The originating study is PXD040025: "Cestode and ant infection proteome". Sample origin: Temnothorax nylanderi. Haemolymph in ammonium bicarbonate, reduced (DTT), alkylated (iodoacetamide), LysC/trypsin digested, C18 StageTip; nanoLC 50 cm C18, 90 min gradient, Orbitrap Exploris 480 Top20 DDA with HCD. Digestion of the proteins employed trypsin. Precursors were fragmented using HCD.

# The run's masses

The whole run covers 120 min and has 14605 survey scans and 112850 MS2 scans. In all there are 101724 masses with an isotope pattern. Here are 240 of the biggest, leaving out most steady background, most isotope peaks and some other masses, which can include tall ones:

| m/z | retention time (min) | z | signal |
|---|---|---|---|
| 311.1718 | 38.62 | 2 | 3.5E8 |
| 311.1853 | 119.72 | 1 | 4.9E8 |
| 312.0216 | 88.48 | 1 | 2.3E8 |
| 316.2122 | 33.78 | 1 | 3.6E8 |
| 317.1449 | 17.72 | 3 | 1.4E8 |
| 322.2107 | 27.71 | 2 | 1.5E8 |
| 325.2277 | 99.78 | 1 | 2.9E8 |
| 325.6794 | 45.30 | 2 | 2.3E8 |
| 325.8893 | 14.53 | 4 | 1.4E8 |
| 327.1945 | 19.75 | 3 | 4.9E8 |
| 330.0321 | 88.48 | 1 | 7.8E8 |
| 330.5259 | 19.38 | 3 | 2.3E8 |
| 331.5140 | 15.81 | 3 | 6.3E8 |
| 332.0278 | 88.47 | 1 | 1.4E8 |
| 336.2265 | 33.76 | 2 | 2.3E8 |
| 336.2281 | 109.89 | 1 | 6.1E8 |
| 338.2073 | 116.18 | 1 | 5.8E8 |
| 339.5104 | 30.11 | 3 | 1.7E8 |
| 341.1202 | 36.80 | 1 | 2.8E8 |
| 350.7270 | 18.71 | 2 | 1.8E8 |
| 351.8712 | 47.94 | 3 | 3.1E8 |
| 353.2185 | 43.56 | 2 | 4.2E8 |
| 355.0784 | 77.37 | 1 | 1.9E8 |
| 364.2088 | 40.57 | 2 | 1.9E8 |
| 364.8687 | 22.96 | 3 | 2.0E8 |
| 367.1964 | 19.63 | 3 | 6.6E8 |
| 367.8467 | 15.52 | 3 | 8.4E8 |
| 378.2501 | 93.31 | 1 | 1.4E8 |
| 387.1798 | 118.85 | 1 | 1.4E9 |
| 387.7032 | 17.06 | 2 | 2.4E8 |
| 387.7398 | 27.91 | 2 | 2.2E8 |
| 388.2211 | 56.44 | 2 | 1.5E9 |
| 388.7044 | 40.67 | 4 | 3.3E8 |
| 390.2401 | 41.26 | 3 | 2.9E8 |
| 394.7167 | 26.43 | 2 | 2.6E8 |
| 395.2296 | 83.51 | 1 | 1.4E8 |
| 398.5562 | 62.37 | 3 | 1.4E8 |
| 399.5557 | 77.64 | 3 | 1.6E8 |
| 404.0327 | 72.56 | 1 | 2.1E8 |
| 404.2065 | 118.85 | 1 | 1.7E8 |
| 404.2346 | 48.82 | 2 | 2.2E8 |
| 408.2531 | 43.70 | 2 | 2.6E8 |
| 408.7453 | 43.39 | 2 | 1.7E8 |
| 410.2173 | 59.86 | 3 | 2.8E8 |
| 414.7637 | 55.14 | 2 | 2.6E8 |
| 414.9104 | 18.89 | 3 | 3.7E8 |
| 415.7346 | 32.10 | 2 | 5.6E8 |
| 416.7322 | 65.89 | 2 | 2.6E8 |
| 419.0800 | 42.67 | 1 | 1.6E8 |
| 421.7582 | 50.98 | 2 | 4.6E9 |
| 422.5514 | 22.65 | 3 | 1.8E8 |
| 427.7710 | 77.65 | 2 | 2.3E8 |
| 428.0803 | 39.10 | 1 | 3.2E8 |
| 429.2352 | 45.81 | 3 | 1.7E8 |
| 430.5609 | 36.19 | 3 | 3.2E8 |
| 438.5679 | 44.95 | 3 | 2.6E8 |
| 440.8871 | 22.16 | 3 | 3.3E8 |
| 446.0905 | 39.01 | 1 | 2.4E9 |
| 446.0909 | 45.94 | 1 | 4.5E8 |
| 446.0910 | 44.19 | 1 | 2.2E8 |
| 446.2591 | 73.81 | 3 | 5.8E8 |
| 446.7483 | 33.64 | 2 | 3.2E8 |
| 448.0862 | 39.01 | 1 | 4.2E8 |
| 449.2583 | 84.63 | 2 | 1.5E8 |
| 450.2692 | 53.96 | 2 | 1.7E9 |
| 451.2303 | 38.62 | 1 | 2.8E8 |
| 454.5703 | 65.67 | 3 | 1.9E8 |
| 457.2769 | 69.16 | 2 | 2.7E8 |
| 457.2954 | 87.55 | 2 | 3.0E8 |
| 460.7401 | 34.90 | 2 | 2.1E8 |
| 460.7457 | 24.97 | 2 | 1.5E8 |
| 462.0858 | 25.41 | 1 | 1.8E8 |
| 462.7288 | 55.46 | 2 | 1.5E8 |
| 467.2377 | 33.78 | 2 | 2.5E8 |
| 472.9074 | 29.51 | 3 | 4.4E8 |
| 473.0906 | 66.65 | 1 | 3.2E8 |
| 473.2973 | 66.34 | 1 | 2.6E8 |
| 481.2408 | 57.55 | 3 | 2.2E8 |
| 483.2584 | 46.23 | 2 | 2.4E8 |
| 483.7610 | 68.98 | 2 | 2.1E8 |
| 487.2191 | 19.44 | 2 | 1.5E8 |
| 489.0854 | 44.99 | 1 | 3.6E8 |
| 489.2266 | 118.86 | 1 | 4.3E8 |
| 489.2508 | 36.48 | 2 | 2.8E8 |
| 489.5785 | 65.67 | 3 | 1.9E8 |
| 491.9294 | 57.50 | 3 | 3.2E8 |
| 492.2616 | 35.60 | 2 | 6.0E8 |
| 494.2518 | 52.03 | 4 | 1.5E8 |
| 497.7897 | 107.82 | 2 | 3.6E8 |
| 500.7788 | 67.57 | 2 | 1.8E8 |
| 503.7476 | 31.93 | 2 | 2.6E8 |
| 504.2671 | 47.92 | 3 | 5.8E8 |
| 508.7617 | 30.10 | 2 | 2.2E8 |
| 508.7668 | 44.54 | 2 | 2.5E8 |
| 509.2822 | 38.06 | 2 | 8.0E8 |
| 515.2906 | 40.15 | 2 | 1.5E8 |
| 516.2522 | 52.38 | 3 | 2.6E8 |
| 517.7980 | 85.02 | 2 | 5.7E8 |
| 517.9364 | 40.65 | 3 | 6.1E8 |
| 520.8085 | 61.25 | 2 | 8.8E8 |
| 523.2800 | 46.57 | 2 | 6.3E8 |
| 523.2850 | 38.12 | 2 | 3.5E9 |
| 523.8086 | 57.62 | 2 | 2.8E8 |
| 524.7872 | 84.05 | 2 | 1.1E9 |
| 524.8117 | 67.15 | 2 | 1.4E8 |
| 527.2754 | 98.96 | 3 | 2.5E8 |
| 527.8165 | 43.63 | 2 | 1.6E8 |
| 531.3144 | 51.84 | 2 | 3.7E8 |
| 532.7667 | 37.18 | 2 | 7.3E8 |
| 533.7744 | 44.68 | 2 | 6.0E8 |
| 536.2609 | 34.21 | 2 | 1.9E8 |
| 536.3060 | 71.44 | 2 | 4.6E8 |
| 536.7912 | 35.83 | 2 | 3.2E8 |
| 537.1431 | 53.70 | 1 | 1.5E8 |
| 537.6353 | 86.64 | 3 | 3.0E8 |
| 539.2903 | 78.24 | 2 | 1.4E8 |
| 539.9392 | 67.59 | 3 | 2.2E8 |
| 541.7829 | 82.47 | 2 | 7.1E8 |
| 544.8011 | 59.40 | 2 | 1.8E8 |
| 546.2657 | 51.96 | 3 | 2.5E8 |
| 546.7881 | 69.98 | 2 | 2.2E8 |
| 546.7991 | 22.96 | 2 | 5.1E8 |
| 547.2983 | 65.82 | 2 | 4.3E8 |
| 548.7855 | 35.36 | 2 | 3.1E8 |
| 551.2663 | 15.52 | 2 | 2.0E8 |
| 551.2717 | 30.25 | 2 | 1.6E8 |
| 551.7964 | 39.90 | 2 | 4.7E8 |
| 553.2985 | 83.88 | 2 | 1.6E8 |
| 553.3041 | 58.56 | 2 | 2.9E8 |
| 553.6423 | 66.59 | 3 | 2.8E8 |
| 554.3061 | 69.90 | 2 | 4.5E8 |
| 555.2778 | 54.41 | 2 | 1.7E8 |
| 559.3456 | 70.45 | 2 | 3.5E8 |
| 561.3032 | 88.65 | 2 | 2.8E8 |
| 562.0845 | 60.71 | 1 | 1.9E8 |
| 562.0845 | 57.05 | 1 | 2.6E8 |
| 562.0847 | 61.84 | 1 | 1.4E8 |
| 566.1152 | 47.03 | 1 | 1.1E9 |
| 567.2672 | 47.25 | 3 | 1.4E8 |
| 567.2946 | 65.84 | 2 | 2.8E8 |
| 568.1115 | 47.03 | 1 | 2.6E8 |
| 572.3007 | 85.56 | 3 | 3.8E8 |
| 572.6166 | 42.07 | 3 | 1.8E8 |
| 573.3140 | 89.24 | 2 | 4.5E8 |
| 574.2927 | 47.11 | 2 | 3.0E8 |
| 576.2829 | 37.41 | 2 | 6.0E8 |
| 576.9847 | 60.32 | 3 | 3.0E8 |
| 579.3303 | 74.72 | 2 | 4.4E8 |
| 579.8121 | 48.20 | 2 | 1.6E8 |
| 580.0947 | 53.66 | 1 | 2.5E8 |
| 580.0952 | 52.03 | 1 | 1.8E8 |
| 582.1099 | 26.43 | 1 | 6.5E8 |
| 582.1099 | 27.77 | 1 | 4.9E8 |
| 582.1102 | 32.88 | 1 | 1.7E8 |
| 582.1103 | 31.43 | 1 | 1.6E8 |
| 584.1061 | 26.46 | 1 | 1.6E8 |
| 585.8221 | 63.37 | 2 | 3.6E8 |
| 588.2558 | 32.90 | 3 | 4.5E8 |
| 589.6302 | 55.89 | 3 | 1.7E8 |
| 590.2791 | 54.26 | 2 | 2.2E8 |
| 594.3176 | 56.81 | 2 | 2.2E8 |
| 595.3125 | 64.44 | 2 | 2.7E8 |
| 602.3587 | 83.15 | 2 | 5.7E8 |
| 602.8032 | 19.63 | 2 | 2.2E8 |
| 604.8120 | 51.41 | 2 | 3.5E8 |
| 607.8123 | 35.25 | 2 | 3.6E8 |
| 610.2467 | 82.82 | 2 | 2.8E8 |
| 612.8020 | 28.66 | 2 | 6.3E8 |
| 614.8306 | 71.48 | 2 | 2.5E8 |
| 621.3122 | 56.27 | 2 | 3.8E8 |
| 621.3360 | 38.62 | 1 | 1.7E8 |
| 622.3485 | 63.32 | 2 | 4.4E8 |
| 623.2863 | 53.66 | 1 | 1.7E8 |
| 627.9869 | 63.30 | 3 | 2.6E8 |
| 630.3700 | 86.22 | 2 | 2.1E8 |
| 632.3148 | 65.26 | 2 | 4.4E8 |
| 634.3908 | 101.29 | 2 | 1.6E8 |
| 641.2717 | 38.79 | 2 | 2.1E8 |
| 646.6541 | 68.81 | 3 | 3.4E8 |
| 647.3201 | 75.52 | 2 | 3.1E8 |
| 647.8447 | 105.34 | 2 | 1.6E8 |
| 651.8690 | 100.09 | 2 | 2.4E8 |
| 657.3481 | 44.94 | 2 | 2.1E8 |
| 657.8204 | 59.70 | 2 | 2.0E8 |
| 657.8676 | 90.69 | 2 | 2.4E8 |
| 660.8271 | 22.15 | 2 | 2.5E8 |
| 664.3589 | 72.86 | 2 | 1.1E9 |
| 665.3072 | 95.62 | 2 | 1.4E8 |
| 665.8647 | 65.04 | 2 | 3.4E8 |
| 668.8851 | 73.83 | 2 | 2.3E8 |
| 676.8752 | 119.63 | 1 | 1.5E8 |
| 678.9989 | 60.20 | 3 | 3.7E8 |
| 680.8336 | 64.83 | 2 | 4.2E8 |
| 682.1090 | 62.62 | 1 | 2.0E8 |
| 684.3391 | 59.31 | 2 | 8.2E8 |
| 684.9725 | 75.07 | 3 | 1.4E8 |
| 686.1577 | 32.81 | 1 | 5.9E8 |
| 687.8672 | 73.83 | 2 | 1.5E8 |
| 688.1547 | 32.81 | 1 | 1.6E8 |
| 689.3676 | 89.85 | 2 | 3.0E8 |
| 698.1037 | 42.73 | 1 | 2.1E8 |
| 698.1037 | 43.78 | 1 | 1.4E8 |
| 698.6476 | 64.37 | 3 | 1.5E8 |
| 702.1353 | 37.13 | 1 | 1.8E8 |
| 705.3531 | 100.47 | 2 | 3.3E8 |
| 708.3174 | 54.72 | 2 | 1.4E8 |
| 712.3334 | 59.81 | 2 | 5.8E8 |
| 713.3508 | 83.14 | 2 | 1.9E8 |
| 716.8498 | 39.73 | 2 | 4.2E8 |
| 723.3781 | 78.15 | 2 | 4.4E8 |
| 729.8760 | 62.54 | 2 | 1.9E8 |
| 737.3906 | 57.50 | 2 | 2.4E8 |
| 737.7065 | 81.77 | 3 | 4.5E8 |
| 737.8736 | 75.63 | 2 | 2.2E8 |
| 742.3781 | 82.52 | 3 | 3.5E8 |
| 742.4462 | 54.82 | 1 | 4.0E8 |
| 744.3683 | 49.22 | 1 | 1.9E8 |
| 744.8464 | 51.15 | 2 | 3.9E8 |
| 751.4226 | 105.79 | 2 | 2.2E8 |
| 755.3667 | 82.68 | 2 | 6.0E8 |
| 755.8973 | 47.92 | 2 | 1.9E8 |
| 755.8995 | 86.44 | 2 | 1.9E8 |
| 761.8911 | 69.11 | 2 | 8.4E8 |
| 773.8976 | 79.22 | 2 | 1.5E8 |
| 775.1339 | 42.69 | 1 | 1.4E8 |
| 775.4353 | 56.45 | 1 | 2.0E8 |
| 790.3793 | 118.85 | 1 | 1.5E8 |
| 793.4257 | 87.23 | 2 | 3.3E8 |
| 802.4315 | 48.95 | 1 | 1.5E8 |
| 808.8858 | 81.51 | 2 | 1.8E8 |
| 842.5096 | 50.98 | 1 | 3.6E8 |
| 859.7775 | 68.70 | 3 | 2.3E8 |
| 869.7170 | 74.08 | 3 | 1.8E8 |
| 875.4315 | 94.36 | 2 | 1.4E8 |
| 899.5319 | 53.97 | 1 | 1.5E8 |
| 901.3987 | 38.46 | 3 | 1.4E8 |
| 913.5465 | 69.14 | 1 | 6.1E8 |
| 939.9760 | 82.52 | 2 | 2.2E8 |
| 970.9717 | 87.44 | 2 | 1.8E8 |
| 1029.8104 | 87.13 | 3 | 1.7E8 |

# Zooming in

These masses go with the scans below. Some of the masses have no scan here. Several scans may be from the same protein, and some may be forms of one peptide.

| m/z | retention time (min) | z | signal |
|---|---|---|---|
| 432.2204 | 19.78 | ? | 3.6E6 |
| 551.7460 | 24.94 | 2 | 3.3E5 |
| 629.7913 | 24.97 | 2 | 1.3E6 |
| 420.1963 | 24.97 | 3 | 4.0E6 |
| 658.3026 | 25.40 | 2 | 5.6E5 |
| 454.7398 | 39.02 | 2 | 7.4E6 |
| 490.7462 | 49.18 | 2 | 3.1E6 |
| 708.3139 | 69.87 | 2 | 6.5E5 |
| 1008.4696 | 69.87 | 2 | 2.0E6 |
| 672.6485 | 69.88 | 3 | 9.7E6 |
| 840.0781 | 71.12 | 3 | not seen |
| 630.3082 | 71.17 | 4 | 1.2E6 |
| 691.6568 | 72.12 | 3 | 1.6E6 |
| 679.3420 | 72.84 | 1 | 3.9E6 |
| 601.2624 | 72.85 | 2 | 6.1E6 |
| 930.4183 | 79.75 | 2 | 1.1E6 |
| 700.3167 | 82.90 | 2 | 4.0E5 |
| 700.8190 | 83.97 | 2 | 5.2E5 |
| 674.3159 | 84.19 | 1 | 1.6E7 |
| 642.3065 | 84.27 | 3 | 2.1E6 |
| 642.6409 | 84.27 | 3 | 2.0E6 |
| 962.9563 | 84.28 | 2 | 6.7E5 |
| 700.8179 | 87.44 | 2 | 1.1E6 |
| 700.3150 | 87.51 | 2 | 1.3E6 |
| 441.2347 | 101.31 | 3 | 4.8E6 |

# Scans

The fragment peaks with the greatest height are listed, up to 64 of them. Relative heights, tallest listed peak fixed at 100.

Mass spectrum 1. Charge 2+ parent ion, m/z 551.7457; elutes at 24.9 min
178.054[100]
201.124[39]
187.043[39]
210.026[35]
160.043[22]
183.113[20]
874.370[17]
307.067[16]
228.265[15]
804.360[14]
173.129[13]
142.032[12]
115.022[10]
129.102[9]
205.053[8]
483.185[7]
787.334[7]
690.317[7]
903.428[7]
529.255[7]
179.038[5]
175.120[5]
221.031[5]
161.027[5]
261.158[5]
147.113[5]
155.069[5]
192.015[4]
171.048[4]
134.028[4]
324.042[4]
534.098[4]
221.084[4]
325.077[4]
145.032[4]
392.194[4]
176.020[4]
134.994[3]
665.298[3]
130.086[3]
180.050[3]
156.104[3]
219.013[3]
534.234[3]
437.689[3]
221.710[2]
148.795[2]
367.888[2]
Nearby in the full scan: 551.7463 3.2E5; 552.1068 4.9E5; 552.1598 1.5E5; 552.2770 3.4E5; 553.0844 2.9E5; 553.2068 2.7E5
Explained peaks: {"147.113": "y1 +K", "261.158": "y2 +N", "392.194": "y3 +M", "529.255": "y4 +H", "787.334": "y6 +EE", "874.370": "y7 +S", "437.689": "y7++", "129.102": "y1-H2O", "130.086": "y1-NH3", "201.124": "a2"}
First choice: EVSEEHMNK
Confidence: strong
Close rivals: n/a
Protein: Endothelin-converting enzyme 1 (DBV15_04135, A0A4S2L238, Temnothorax longispinosus)

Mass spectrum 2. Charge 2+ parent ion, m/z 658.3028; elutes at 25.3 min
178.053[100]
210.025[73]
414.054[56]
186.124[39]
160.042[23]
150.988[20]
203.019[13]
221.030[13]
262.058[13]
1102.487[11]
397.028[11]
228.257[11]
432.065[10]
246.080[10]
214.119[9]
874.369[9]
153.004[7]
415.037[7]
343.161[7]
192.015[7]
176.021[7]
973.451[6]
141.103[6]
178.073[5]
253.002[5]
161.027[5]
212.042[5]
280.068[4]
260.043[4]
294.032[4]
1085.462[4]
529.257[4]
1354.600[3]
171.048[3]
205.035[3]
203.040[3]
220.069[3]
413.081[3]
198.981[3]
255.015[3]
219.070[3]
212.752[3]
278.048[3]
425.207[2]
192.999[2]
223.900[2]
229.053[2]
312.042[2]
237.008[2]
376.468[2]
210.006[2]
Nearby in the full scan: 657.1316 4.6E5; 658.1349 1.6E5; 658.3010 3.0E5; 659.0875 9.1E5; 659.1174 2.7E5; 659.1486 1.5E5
Explained peaks: {"874.369": "y7", "973.451": "y8 +V", "1102.487": "y9 +E", "214.119": "b2 +(cam)-GV", "343.161": "b3 +E", "529.257": "b5 +VS", "1085.462": "y9-NH3", "186.124": "a2"}
First choice: (cam)-GVEVSEEHMNK
Confidence: very weak
Close rivals: n/a
Protein: Endothelin-converting enzyme 1 (DBV15_04135, A0A4S2L238, Temnothorax longispinosus), if the peptide is right

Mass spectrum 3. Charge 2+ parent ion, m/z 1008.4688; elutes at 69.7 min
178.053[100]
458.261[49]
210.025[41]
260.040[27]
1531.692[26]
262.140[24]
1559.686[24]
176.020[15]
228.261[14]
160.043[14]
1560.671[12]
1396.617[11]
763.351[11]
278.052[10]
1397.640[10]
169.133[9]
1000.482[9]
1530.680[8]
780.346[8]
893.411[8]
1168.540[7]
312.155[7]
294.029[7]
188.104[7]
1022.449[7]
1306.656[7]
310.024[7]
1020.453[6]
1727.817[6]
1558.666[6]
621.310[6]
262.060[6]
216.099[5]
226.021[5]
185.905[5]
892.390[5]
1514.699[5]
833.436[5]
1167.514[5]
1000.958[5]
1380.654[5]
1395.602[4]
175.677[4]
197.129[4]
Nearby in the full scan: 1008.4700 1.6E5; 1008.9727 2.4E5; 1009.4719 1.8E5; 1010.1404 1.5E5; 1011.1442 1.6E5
Explained peaks: {"262.140": "y2 +DK", "458.261": "y4 +PV", "621.310": "y5 +Y", "763.351": "b6", "892.390": "b7 +E", "1020.453": "b8 +Q", "1167.514": "b9 +F", "1395.602": "b11 +NN", "1558.666": "b12 +Y", "1530.680": "a12"}
First choice: RAEC(cam)FVEQFNNYPVDK
Confidence: strong
Close rivals: n/a
Protein: Endothelin-converting enzyme 1 (DBV15_04135, A0A4S2L238, Temnothorax longispinosus)

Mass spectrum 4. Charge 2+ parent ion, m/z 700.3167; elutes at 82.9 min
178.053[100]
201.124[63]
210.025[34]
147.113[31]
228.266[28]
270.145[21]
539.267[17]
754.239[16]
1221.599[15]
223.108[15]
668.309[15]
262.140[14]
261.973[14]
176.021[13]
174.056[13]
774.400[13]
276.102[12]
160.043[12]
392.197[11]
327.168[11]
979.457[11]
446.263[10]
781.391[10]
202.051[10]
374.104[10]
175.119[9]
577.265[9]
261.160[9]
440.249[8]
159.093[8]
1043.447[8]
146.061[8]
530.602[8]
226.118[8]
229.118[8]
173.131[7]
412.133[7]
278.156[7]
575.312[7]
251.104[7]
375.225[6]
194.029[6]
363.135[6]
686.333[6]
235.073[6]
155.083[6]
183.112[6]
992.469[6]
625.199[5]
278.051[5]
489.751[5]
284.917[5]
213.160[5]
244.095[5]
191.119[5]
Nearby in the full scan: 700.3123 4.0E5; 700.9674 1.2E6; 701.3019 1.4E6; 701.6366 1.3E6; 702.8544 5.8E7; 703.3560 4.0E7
Explained peaks: {"147.113": "y1 +K", "278.156": "y2 +M", "392.197": "y3 +N", "539.267": "y4 +F", "668.309": "y5 +E", "781.391": "y6 +I", "1043.447": "y8 +DM(ox)", "229.118": "b2 +DI", "979.457": "y8-CH4SO", "577.265": "y9-H2O++", "201.124": "a2"}
First choice: DIQDM(ox)IEFNMK
Confidence: very strong
Close rivals: n/a
Protein: Endothelin-converting enzyme 1 (DBV15_04135, A0A4S2L238, Temnothorax longispinosus)

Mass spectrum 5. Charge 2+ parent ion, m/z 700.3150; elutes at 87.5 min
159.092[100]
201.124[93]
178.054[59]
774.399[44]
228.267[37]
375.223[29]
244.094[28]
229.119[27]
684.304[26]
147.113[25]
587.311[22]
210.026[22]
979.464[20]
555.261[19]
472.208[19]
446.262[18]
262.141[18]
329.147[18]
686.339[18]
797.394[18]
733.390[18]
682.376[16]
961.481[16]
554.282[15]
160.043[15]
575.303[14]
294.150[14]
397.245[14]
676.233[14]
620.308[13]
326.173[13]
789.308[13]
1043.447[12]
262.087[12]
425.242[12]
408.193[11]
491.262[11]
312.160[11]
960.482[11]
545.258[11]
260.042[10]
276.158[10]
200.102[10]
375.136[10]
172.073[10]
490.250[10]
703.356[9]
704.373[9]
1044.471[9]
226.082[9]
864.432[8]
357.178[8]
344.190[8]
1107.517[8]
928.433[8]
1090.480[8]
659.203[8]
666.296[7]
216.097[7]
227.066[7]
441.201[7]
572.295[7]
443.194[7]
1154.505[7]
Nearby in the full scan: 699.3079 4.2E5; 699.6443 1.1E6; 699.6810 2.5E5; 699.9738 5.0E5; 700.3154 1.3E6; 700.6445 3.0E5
The same precursor as scan 4, but 5 min later. A modification may sit on another residue here, which would move the fragments between the two sites. Shared peaks include scan 4's b2, y1 and y8.
Explained peaks: {"147.113": "y1 +K", "294.150": "y2 +M(ox)", "408.193": "y3 +N", "555.261": "y4 +F", "684.304": "y5 +E", "797.394": "y6 +I", "928.433": "y7 +M", "1043.447": "y8 +D", "229.119": "b2 +DI", "357.178": "b3 +Q", "472.208": "b4 +D", "491.262": "y4-CH4SO", "620.308": "y5-CH4SO", "666.296": "y5-H2O", "733.390": "y6-CH4SO", "864.432": "y7-CH4SO", "979.464": "y8-CH4SO", "1107.517": "y9-CH4SO", "1154.505": "y9-NH3", "201.124": "a2", "375.136": "int(QDM)"}
First choice: DIQDMIEFNM(ox)K
Confidence: very strong
Close rivals: n/a
Protein: Endothelin-converting enzyme 1 (DBV15_04135, A0A4S2L238, Temnothorax longispinosus)

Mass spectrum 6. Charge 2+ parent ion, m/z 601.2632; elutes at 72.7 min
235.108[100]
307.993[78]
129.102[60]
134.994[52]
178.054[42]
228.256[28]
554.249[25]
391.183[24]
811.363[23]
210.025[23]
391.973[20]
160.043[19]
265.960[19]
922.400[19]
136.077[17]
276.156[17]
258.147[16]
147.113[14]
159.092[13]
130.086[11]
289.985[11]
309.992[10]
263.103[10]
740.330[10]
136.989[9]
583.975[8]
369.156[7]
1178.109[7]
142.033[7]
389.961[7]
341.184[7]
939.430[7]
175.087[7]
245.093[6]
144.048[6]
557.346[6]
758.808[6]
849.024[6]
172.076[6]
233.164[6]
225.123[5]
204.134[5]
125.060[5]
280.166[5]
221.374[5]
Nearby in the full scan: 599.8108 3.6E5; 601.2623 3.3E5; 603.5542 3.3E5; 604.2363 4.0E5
Explained peaks: {"147.113": "y1 +K", "276.156": "y2 +E", "391.183": "y3 +D", "554.249": "y4 +Y", "740.330": "y5 +W", "811.363": "y6 +A", "939.430": "y7 +Q", "263.103": "b2 +DF", "129.102": "y1-H2O", "130.086": "y1-NH3", "258.147": "y2-H2O", "922.400": "y7-NH3", "245.093": "b2-H2O", "235.108": "a2", "136.077": "Y immonium", "159.092": "W immonium"}
First choice: DFQAWYDEK
Confidence: very strong
Close rivals: n/a
Protein: Endothelin-converting enzyme 1 (DBV15_04135, A0A4S2L238, Temnothorax longispinosus)

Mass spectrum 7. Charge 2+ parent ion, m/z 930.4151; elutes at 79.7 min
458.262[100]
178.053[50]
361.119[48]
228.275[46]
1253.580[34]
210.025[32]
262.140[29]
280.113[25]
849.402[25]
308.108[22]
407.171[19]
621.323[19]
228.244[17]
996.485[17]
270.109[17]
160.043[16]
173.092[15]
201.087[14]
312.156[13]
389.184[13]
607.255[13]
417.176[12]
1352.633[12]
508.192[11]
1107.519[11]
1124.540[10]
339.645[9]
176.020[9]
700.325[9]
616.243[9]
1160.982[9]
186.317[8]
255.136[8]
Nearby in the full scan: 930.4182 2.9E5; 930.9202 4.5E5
Relative to scan 3, this peptide measures about 156.11 Da lighter. Recurring here: scan 3's y2, y4 and y5. Moved by the same mass: scan 3's b6 to 607.255 (b5 here).
Explained peaks: {"262.140": "y2 +DK", "458.262": "y4 +PV", "621.323": "y5 +Y", "849.402": "y7 +NN", "996.485": "y8 +F", "1124.540": "y9 +Q", "1253.580": "y10 +E", "201.087": "b2 +AE", "361.119": "b3 +C(cam)", "508.192": "b4 +F", "607.255": "b5 +V", "1107.519": "y9-NH3", "173.092": "a2", "280.113": "int(C(cam)F-CO)", "308.108": "int(C(cam)F)", "312.156": "int(PVD)"}
First choice: AEC(cam)FVEQFNNYPVDK
Confidence: very strong
Close rivals: n/a
Protein: Endothelin-converting enzyme 1 (DBV15_04135, A0A4S2L238, Temnothorax longispinosus)

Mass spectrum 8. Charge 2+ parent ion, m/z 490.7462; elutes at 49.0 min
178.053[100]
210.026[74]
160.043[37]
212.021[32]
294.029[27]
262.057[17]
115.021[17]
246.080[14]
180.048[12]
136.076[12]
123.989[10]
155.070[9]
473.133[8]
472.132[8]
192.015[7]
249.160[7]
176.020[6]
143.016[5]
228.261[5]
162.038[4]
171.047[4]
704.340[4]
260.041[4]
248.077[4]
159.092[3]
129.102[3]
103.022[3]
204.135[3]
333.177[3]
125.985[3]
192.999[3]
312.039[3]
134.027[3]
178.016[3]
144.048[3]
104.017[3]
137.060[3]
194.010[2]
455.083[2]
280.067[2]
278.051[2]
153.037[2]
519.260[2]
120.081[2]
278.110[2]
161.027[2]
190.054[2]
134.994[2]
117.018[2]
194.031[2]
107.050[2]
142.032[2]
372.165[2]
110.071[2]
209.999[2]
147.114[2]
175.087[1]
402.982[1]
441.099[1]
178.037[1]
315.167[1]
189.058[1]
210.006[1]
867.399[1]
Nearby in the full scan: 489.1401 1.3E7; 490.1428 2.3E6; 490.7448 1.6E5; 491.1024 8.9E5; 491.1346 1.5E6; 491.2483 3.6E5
Explained peaks: {"147.114": "y1 +K", "204.135": "y2 +G", "333.177": "y3 +E", "519.260": "y4 +W", "704.340": "y6 +NA", "867.399": "y7 +Y", "129.102": "y1-H2O", "315.167": "y3-H2O", "249.160": "a2", "136.076": "Y immonium", "159.092": "W immonium"}
First choice: LYNAWEGK
Confidence: strong
Close rivals: n/a
Protein: Endothelin-converting enzyme 1 (DBV15_04135, A0A4S2L238, Temnothorax longispinosus)

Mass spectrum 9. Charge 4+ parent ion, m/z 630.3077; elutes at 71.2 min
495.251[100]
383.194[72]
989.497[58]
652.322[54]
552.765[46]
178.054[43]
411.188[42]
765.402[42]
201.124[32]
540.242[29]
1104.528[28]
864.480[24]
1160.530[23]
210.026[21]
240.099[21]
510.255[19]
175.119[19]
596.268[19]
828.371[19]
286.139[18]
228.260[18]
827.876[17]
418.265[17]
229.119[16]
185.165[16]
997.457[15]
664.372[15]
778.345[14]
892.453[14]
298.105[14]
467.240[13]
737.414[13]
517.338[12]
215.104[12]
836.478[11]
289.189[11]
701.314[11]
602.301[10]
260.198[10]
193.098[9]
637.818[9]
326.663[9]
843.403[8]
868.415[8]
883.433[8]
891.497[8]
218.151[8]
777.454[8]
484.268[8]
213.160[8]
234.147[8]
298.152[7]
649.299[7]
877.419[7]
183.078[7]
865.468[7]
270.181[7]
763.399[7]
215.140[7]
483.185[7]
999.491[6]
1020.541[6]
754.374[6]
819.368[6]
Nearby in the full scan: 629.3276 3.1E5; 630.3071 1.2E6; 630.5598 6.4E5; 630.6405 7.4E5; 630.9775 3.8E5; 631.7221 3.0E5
Explained peaks: {"175.119": "y1 +R", "540.242": "y4 +SYD", "754.374": "y6 +TL", "868.415": "y7 +N", "997.457": "y8 +E", "1160.530": "y9 +Y", "649.299": "y10++ +H", "778.345": "y13++ +GNS", "827.876": "y14++ +V", "877.419": "y15++ +V", "467.240": "b3 +RYF", "298.152": "b4++ +Q", "652.322": "b5 +G", "326.663": "b5++", "765.402": "b6 +L", "864.480": "b7 +V", "819.368": "y14-NH3++", "737.414": "a6", "836.478": "a7", "270.181": "int(GLV)", "828.371": "y14++ isotope"}
First choice: RYFQGLVVGNSHYENTLSYDR
Confidence: very strong
Close rivals: n/a
Protein: Endothelin-converting enzyme 1 (DBV15_04135, A0A4S2L238, Temnothorax longispinosus)

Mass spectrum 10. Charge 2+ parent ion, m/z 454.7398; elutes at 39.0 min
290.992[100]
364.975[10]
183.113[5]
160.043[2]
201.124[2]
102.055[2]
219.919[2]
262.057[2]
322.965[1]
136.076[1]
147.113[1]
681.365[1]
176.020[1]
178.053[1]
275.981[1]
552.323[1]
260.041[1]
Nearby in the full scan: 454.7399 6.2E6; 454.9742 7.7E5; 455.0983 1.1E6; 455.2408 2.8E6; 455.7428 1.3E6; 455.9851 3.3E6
Explained peaks: {"147.113": "y1 +K", "102.055": "a1", "201.124": "a2", "136.076": "Y immonium"}
First choice: EVEYQIK
Confidence: weak
Close rivals: n/a
Protein: Endothelin-converting enzyme 1 (DBV15_04135, A0A4S2L238, Temnothorax longispinosus), if the peptide is right

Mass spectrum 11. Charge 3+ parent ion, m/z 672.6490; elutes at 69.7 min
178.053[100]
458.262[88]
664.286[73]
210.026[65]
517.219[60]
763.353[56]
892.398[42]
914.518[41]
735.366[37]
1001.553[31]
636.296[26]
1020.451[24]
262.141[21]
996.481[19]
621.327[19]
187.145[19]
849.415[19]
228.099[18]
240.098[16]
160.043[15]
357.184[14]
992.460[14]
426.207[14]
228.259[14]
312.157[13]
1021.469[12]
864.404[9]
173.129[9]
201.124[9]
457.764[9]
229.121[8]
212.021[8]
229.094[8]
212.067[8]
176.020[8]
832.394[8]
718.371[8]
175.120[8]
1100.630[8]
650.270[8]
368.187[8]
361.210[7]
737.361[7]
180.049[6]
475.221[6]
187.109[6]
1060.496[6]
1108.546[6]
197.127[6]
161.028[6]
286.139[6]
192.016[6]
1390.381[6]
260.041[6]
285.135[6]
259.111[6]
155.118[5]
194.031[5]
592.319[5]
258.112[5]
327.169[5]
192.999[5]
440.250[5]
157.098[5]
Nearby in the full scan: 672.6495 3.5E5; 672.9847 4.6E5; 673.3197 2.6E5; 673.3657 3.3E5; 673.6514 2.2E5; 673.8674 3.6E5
Same neutral mass as scan 3, at another charge and at about the same time. Shared peaks include scan 3's b6, b7, b8, y2 and y4.
Explained peaks: {"262.141": "y2 +DK", "361.210": "y3 +V", "458.262": "y4 +P", "621.327": "y5 +Y", "735.366": "y6 +N", "368.187": "y6++", "849.415": "y7 +N", "996.481": "y8 +F", "357.184": "b3 +RAE", "517.219": "b4 +C(cam)", "259.111": "b4++", "664.286": "b5 +F", "763.353": "b6 +V", "892.398": "b7 +E", "1020.451": "b8 +Q", "440.250": "y4-H2O", "832.394": "y7-NH3", "636.296": "a5", "864.404": "a7", "992.460": "a8", "197.127": "int(PV)", "229.094": "int(NN)", "312.157": "int(PVD)", "475.221": "int(YPVD)"}
First choice: RAEC(cam)FVEQFNNYPVDK
Confidence: very strong
Close rivals: n/a
Protein: Endothelin-converting enzyme 1 (DBV15_04135, A0A4S2L238, Temnothorax longispinosus)

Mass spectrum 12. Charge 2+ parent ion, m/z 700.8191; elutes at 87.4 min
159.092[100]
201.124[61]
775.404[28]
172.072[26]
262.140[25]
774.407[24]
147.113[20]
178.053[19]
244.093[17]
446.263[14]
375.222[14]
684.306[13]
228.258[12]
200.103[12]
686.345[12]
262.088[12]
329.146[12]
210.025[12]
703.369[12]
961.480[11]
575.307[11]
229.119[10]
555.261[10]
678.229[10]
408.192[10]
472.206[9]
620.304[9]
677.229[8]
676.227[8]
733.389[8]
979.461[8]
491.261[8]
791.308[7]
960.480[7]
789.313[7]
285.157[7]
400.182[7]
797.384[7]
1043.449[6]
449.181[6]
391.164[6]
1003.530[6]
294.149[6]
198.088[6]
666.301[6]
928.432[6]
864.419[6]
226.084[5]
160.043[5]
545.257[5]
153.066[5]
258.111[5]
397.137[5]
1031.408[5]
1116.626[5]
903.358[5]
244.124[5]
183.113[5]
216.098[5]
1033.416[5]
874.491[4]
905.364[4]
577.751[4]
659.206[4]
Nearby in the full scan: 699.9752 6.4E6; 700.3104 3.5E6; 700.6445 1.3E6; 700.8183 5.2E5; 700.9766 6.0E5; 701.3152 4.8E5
Explained peaks: {"147.113": "y1 +K", "294.149": "y2 +M(ox)", "408.192": "y3 +N", "555.261": "y4 +F", "684.306": "y5 +E", "797.384": "y6 +I", "928.432": "y7 +M", "1043.449": "y8 +D", "229.119": "b2 +DI", "472.206": "b4 +QD", "391.164": "y3-NH3", "491.261": "y4-CH4SO", "620.304": "y5-CH4SO", "733.389": "y6-CH4SO", "979.461": "y8-CH4SO", "577.751": "y9-NH3++", "201.124": "a2"}
First choice: DIQDMIEFNM(ox)K with an M+1 precursor
Confidence: very strong
Close rivals: n/a
Protein: Endothelin-converting enzyme 1 (DBV15_04135, A0A4S2L238, Temnothorax longispinosus)

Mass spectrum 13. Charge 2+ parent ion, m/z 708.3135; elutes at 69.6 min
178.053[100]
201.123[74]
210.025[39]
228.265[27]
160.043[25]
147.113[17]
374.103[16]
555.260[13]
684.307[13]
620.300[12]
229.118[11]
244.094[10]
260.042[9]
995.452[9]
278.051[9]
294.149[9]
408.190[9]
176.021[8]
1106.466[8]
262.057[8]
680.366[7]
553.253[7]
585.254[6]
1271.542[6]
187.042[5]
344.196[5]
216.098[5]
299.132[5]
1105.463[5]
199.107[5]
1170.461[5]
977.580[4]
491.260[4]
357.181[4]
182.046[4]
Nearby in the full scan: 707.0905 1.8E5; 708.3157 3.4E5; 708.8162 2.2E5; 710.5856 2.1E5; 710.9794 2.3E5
Against scan 4, the neutral mass is about 15.99 Da heavier. Shared peaks include that scan's b2 and y1. Shifted by that mass: that scan's y2 to 294.149, y3 to 408.190, y4 to 555.260, y5 to 684.307.
Explained peaks: {"147.113": "y1 +K", "294.149": "y2 +M(ox)", "408.190": "y3 +N", "555.260": "y4 +F", "684.307": "y5 +E", "229.118": "b2 +DI", "357.181": "b3 +Q", "344.196": "y3-CH4SO", "491.260": "y4-CH4SO", "620.300": "y5-CH4SO", "995.452": "y8-CH4SO", "585.254": "y9-H2O++", "1105.463": "b9-NH3", "201.123": "a2"}
First choice: DIQDM(ox)IEFNM(ox)K
Confidence: very strong
Close rivals: n/a
Protein: Endothelin-converting enzyme 1 (DBV15_04135, A0A4S2L238, Temnothorax longispinosus)

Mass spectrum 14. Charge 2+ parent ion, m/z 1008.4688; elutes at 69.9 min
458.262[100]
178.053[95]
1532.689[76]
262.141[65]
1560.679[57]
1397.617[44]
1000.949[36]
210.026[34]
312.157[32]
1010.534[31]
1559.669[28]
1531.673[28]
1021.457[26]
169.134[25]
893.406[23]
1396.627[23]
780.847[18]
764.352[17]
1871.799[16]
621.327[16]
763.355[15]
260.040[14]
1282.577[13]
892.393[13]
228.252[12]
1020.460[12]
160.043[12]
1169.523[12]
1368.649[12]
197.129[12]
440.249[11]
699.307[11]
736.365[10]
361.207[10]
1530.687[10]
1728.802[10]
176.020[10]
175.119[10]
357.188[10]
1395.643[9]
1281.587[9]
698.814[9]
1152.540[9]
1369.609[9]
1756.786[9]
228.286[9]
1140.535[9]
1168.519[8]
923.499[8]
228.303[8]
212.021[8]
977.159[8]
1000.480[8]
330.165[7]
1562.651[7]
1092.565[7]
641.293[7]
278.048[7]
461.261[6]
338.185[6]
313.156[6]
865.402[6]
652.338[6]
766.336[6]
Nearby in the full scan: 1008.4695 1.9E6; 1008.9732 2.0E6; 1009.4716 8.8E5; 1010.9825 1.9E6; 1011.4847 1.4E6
The same precursor as scan 3 and at about the same time. The peaks in common include that scan's b6, b7, b8, y2 and y4.
Explained peaks: {"262.141": "y2 +DK", "361.207": "y3 +V", "458.262": "y4 +P", "621.327": "y5 +Y", "357.188": "b3 +RAE", "763.355": "b6 +C(cam)FV", "892.393": "b7 +E", "1020.460": "b8 +Q", "1281.587": "b10 +FN", "641.293": "b10++", "440.249": "y4-H2O", "312.157": "int(PVD)"}
First choice: RAEC(cam)FVEQFNNYPVDK
Confidence: very strong
Close rivals: n/a
Protein: Endothelin-converting enzyme 1 (DBV15_04135, A0A4S2L238, Temnothorax longispinosus)

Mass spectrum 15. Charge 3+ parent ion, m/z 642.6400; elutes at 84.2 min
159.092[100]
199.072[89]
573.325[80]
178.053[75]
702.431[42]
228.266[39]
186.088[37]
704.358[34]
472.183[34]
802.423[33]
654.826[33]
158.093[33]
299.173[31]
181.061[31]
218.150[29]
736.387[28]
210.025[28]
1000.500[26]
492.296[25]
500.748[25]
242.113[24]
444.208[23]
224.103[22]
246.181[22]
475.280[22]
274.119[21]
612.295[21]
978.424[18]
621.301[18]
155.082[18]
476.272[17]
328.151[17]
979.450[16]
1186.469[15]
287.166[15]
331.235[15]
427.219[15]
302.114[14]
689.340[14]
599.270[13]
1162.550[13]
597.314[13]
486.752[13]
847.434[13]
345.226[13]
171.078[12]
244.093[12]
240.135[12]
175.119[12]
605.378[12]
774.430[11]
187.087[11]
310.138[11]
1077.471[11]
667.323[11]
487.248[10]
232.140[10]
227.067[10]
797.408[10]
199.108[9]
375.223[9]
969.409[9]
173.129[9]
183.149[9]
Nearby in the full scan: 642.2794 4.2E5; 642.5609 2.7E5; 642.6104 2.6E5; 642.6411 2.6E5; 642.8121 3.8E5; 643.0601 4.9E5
Explained peaks: {"218.150": "y2 +AK", "331.235": "y3 +L", "475.280": "y8++", "597.314": "y10++ +ED", "654.826": "y11++ +D", "704.358": "y12++ +V", "797.408": "y13++ +W", "199.072": "b2-H2O", "159.092": "W immonium"}
First choice: ESDWVDEDTRDFVLAK with an M+1 precursor
Confidence: strong
Close rivals: n/a
Protein: Endothelin-converting enzyme 1 (DBV15_04135, A0A4S2L238, Temnothorax longispinosus)

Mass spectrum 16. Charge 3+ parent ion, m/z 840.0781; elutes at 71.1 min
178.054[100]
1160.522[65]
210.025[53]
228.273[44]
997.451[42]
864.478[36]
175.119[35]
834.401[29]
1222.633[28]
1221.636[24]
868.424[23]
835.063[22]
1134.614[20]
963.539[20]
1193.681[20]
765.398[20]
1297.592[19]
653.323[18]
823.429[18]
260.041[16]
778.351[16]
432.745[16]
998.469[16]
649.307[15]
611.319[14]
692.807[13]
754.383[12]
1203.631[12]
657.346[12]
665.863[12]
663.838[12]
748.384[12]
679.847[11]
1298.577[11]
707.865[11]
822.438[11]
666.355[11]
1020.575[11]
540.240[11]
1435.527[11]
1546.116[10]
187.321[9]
Same neutral mass as scan 9, at another charge and at about the same time. Shared peaks include scan 9's y1, y4, y6, y7, y8, y9, y10++ and y13++.
Explained peaks: {"175.119": "y1 +R", "540.240": "y4 +SYD", "653.323": "y5 +L", "754.383": "y6 +T", "868.424": "y7 +N", "997.451": "y8 +E", "1160.522": "y9 +Y", "1297.592": "y10 +H", "649.307": "y10++", "692.807": "y11++ +S", "778.351": "y13++ +GN", "765.398": "b6", "864.478": "b7 +V", "432.745": "b7++", "963.539": "b8 +V", "1020.575": "b9 +G", "1134.614": "b10 +N", "1221.636": "b11 +S", "611.319": "b11++", "679.847": "b12++ +H", "748.384": "b6-NH3", "1203.631": "b11-H2O", "834.401": "prec-NH3+++", "1222.633": "b11 isotope"}
First choice: RYFQGLVVGNSHYENTLSYDR
Confidence: very strong
Close rivals: n/a
Protein: Endothelin-converting enzyme 1 (DBV15_04135, A0A4S2L238, Temnothorax longispinosus)

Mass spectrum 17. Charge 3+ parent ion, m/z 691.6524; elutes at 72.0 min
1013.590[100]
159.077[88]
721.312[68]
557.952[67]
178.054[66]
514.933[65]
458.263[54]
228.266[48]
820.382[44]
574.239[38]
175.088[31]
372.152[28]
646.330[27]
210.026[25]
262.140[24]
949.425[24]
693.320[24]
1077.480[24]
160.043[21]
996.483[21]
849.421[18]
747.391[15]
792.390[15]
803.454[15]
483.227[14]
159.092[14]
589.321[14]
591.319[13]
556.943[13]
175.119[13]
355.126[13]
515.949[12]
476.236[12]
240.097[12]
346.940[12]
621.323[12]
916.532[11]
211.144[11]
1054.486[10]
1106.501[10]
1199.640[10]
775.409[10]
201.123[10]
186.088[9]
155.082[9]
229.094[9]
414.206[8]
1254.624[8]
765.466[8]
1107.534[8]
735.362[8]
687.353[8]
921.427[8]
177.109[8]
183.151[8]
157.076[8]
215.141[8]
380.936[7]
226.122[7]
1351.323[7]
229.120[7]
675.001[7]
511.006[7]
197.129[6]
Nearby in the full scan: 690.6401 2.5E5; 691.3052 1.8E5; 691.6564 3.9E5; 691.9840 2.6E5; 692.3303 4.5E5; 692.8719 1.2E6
Compared with scan 11, this peptide measures about 57.01 Da heavier. Shared peaks include that scan's y2, y4, y5, y6, y7 and y8. Shifted by that mass: that scan's b4 to 574.239, b5 to 721.312, b6 to 820.382, b7 to 949.425, b8 to 1077.480.
Explained peaks: {"262.140": "y2 +DK", "458.263": "y4 +PV", "621.323": "y5 +Y", "735.362": "y6 +N", "849.421": "y7 +N", "996.483": "y8 +F", "414.206": "b3 +(cam)-RAE", "574.239": "b4 +C(cam)", "721.312": "b5 +F", "820.382": "b6 +V", "949.425": "b7 +E", "1077.480": "b8 +Q", "921.427": "y15-H2O++", "693.320": "a5", "792.390": "a6"}
First choice: (cam)-RAEC(cam)FVEQFNNYPVDK
Confidence: moderate
Close rivals: RAE(cam)C(cam)FVEQFNNYPVDK (very weak)
Protein: Endothelin-converting enzyme 1 (DBV15_04135, A0A4S2L238, Temnothorax longispinosus), if the peptide is right

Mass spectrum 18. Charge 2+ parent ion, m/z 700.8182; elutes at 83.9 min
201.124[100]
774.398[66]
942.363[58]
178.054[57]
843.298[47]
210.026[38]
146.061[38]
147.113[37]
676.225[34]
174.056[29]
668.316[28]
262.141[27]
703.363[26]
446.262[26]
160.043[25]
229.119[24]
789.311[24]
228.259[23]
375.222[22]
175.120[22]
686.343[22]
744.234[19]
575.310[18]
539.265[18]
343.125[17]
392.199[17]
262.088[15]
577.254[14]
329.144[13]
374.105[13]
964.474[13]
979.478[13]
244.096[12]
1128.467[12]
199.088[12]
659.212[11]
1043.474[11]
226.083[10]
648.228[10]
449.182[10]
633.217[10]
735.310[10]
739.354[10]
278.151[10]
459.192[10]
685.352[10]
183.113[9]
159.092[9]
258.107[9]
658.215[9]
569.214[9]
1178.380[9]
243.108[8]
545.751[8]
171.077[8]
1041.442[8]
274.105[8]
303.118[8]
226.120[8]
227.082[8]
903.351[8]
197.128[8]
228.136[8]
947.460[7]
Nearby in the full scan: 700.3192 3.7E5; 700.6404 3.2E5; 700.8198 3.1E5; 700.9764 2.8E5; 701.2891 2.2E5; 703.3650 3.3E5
Explained peaks: {"147.113": "y1 +K", "278.151": "y2 +M", "392.199": "y3 +N", "539.265": "y4 +F", "668.316": "y5 +E", "1043.474": "y8 +DM(ox)I", "229.119": "b2 +DI", "577.254": "y9-H2O++", "201.124": "a2"}
First choice: DIQDM(ox)IEFNMK with an M+1 precursor
Confidence: very strong
Close rivals: n/a
Protein: Endothelin-converting enzyme 1 (DBV15_04135, A0A4S2L238, Temnothorax longispinosus)

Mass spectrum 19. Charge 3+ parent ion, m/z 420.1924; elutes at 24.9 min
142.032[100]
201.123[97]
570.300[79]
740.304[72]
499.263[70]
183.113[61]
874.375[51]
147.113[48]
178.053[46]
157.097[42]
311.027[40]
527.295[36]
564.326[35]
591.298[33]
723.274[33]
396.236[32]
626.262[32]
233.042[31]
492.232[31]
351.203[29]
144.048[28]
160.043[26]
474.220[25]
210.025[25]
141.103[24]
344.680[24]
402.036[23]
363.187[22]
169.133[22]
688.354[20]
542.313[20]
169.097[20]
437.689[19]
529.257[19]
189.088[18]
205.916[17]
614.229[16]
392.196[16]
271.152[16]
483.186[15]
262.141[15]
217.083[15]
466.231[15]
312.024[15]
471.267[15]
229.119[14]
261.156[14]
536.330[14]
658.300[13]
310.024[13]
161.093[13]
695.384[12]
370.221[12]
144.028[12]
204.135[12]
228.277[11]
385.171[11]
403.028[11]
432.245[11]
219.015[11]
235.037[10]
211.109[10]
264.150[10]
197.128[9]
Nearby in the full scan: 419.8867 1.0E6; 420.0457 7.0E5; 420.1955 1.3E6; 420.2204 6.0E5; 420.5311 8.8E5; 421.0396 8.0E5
Against scan 1, this peptide measures about 156.08 Da heavier. Shared peaks include that scan's y1, y2, y3, y4, y7 and y7++.
Explained peaks: {"147.113": "y1 +K", "261.156": "y2 +N", "392.196": "y3 +M", "529.257": "y4 +H", "658.300": "y5 +E", "874.375": "y7 +SE", "437.689": "y7++", "157.097": "b2 +GV", "385.171": "y6-H2O++"}
First choice: GVEVSEEHMNK
Confidence: strong
Close rivals: n/a
Protein: Endothelin-converting enzyme 1 (DBV15_04135, A0A4S2L238, Temnothorax longispinosus)

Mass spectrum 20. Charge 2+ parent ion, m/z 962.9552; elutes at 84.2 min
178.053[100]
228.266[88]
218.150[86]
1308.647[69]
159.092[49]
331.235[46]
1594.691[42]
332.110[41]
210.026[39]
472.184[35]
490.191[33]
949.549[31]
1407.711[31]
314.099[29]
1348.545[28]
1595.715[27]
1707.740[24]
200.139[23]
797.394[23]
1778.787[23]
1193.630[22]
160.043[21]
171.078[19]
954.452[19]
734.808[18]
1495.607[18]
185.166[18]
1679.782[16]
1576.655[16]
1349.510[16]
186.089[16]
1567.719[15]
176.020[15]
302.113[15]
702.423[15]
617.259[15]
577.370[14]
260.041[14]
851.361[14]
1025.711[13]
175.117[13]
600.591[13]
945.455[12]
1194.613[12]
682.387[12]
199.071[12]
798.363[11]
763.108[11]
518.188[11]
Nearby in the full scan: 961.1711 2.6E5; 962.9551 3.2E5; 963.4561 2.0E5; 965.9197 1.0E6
Explained peaks: {"218.150": "y2 +AK", "331.235": "y3 +L", "577.370": "y5 +FV", "949.549": "y8 +TRD", "1193.630": "y10 +ED", "1308.647": "y11 +D", "1407.711": "y12 +V", "797.394": "y13++ +W", "332.110": "b3 +ESD", "518.188": "b4 +W", "617.259": "b5 +V", "1348.545": "b11", "1495.607": "b12 +F", "1594.691": "b13 +V", "1707.740": "b14 +L", "1778.787": "b15 +A", "200.139": "y2-H2O", "199.071": "b2-H2O", "314.099": "b3-H2O", "1576.655": "b13-H2O", "490.191": "a4", "954.452": "prec-NH3++", "302.113": "int(DW)", "159.092": "W immonium"}
First choice: ESDWVDEDTRDFVLAK
Confidence: very strong
Close rivals: n/a
Protein: Endothelin-converting enzyme 1 (DBV15_04135, A0A4S2L238, Temnothorax longispinosus)

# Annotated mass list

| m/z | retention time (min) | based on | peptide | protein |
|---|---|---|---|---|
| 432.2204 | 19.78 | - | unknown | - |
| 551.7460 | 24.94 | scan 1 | EVSEEHMNK | Endothelin-converting enzyme 1 (A0A4S2L238) |
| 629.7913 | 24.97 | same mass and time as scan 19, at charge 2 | GVEVSEEHMNK | Endothelin-converting enzyme 1 (A0A4S2L238) |
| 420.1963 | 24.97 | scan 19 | GVEVSEEHMNK | Endothelin-converting enzyme 1 (A0A4S2L238) |
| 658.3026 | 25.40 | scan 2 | (cam)-GVEVSEEHMNK (only a guess) | Endothelin-converting enzyme 1 (A0A4S2L238), if the peptide is right |
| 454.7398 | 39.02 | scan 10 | EVEYQIK (uncertain) | Endothelin-converting enzyme 1 (A0A4S2L238), if the peptide is right |
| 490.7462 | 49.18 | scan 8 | LYNAWEGK | Endothelin-converting enzyme 1 (A0A4S2L238) |
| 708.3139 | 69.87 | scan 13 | DIQDM(ox)IEFNM(ox)K | Endothelin-converting enzyme 1 (A0A4S2L238) |
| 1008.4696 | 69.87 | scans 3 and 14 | RAEC(cam)FVEQFNNYPVDK | Endothelin-converting enzyme 1 (A0A4S2L238) |
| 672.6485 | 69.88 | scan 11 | RAEC(cam)FVEQFNNYPVDK | Endothelin-converting enzyme 1 (A0A4S2L238) |
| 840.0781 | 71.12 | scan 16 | RYFQGLVVGNSHYENTLSYDR | Endothelin-converting enzyme 1 (A0A4S2L238) |
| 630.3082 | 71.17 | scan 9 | RYFQGLVVGNSHYENTLSYDR | Endothelin-converting enzyme 1 (A0A4S2L238) |
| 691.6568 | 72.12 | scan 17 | (cam)-RAEC(cam)FVEQFNNYPVDK (uncertain) | Endothelin-converting enzyme 1 (A0A4S2L238), if the peptide is right |
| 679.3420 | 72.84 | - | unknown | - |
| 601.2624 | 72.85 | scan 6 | DFQAWYDEK | Endothelin-converting enzyme 1 (A0A4S2L238) |
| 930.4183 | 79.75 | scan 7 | AEC(cam)FVEQFNNYPVDK | Endothelin-converting enzyme 1 (A0A4S2L238) |
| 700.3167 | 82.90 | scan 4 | DIQDM(ox)IEFNMK | Endothelin-converting enzyme 1 (A0A4S2L238) |
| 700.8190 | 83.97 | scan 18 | DIQDM(ox)IEFNMK with an M+1 precursor | Endothelin-converting enzyme 1 (A0A4S2L238) |
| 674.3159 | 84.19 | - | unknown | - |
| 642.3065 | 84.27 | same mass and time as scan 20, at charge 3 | ESDWVDEDTRDFVLAK | Endothelin-converting enzyme 1 (A0A4S2L238) |
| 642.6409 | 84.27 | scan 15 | ESDWVDEDTRDFVLAK with an M+1 precursor | Endothelin-converting enzyme 1 (A0A4S2L238) |
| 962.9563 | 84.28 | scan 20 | ESDWVDEDTRDFVLAK | Endothelin-converting enzyme 1 (A0A4S2L238) |
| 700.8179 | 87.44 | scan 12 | DIQDMIEFNM(ox)K with an M+1 precursor | Endothelin-converting enzyme 1 (A0A4S2L238) |
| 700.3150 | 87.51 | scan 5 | DIQDMIEFNM(ox)K | Endothelin-converting enzyme 1 (A0A4S2L238) |
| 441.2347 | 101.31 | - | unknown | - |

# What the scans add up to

- Scans 1, 3, 4, 5, 6, 7, 8, 9, 11, 12, 13, 14, 15, 16, 18, 19 and 20: 9 peptides of Endothelin-converting enzyme 1 (DBV15_04135, A0A4S2L238, Temnothorax longispinosus). These scans cover residues 481-502, 520-528, 606-613, 676-691, 713-733 and 836-851 of its 974 residues. Scans 2, 10 and 17 may belong here too.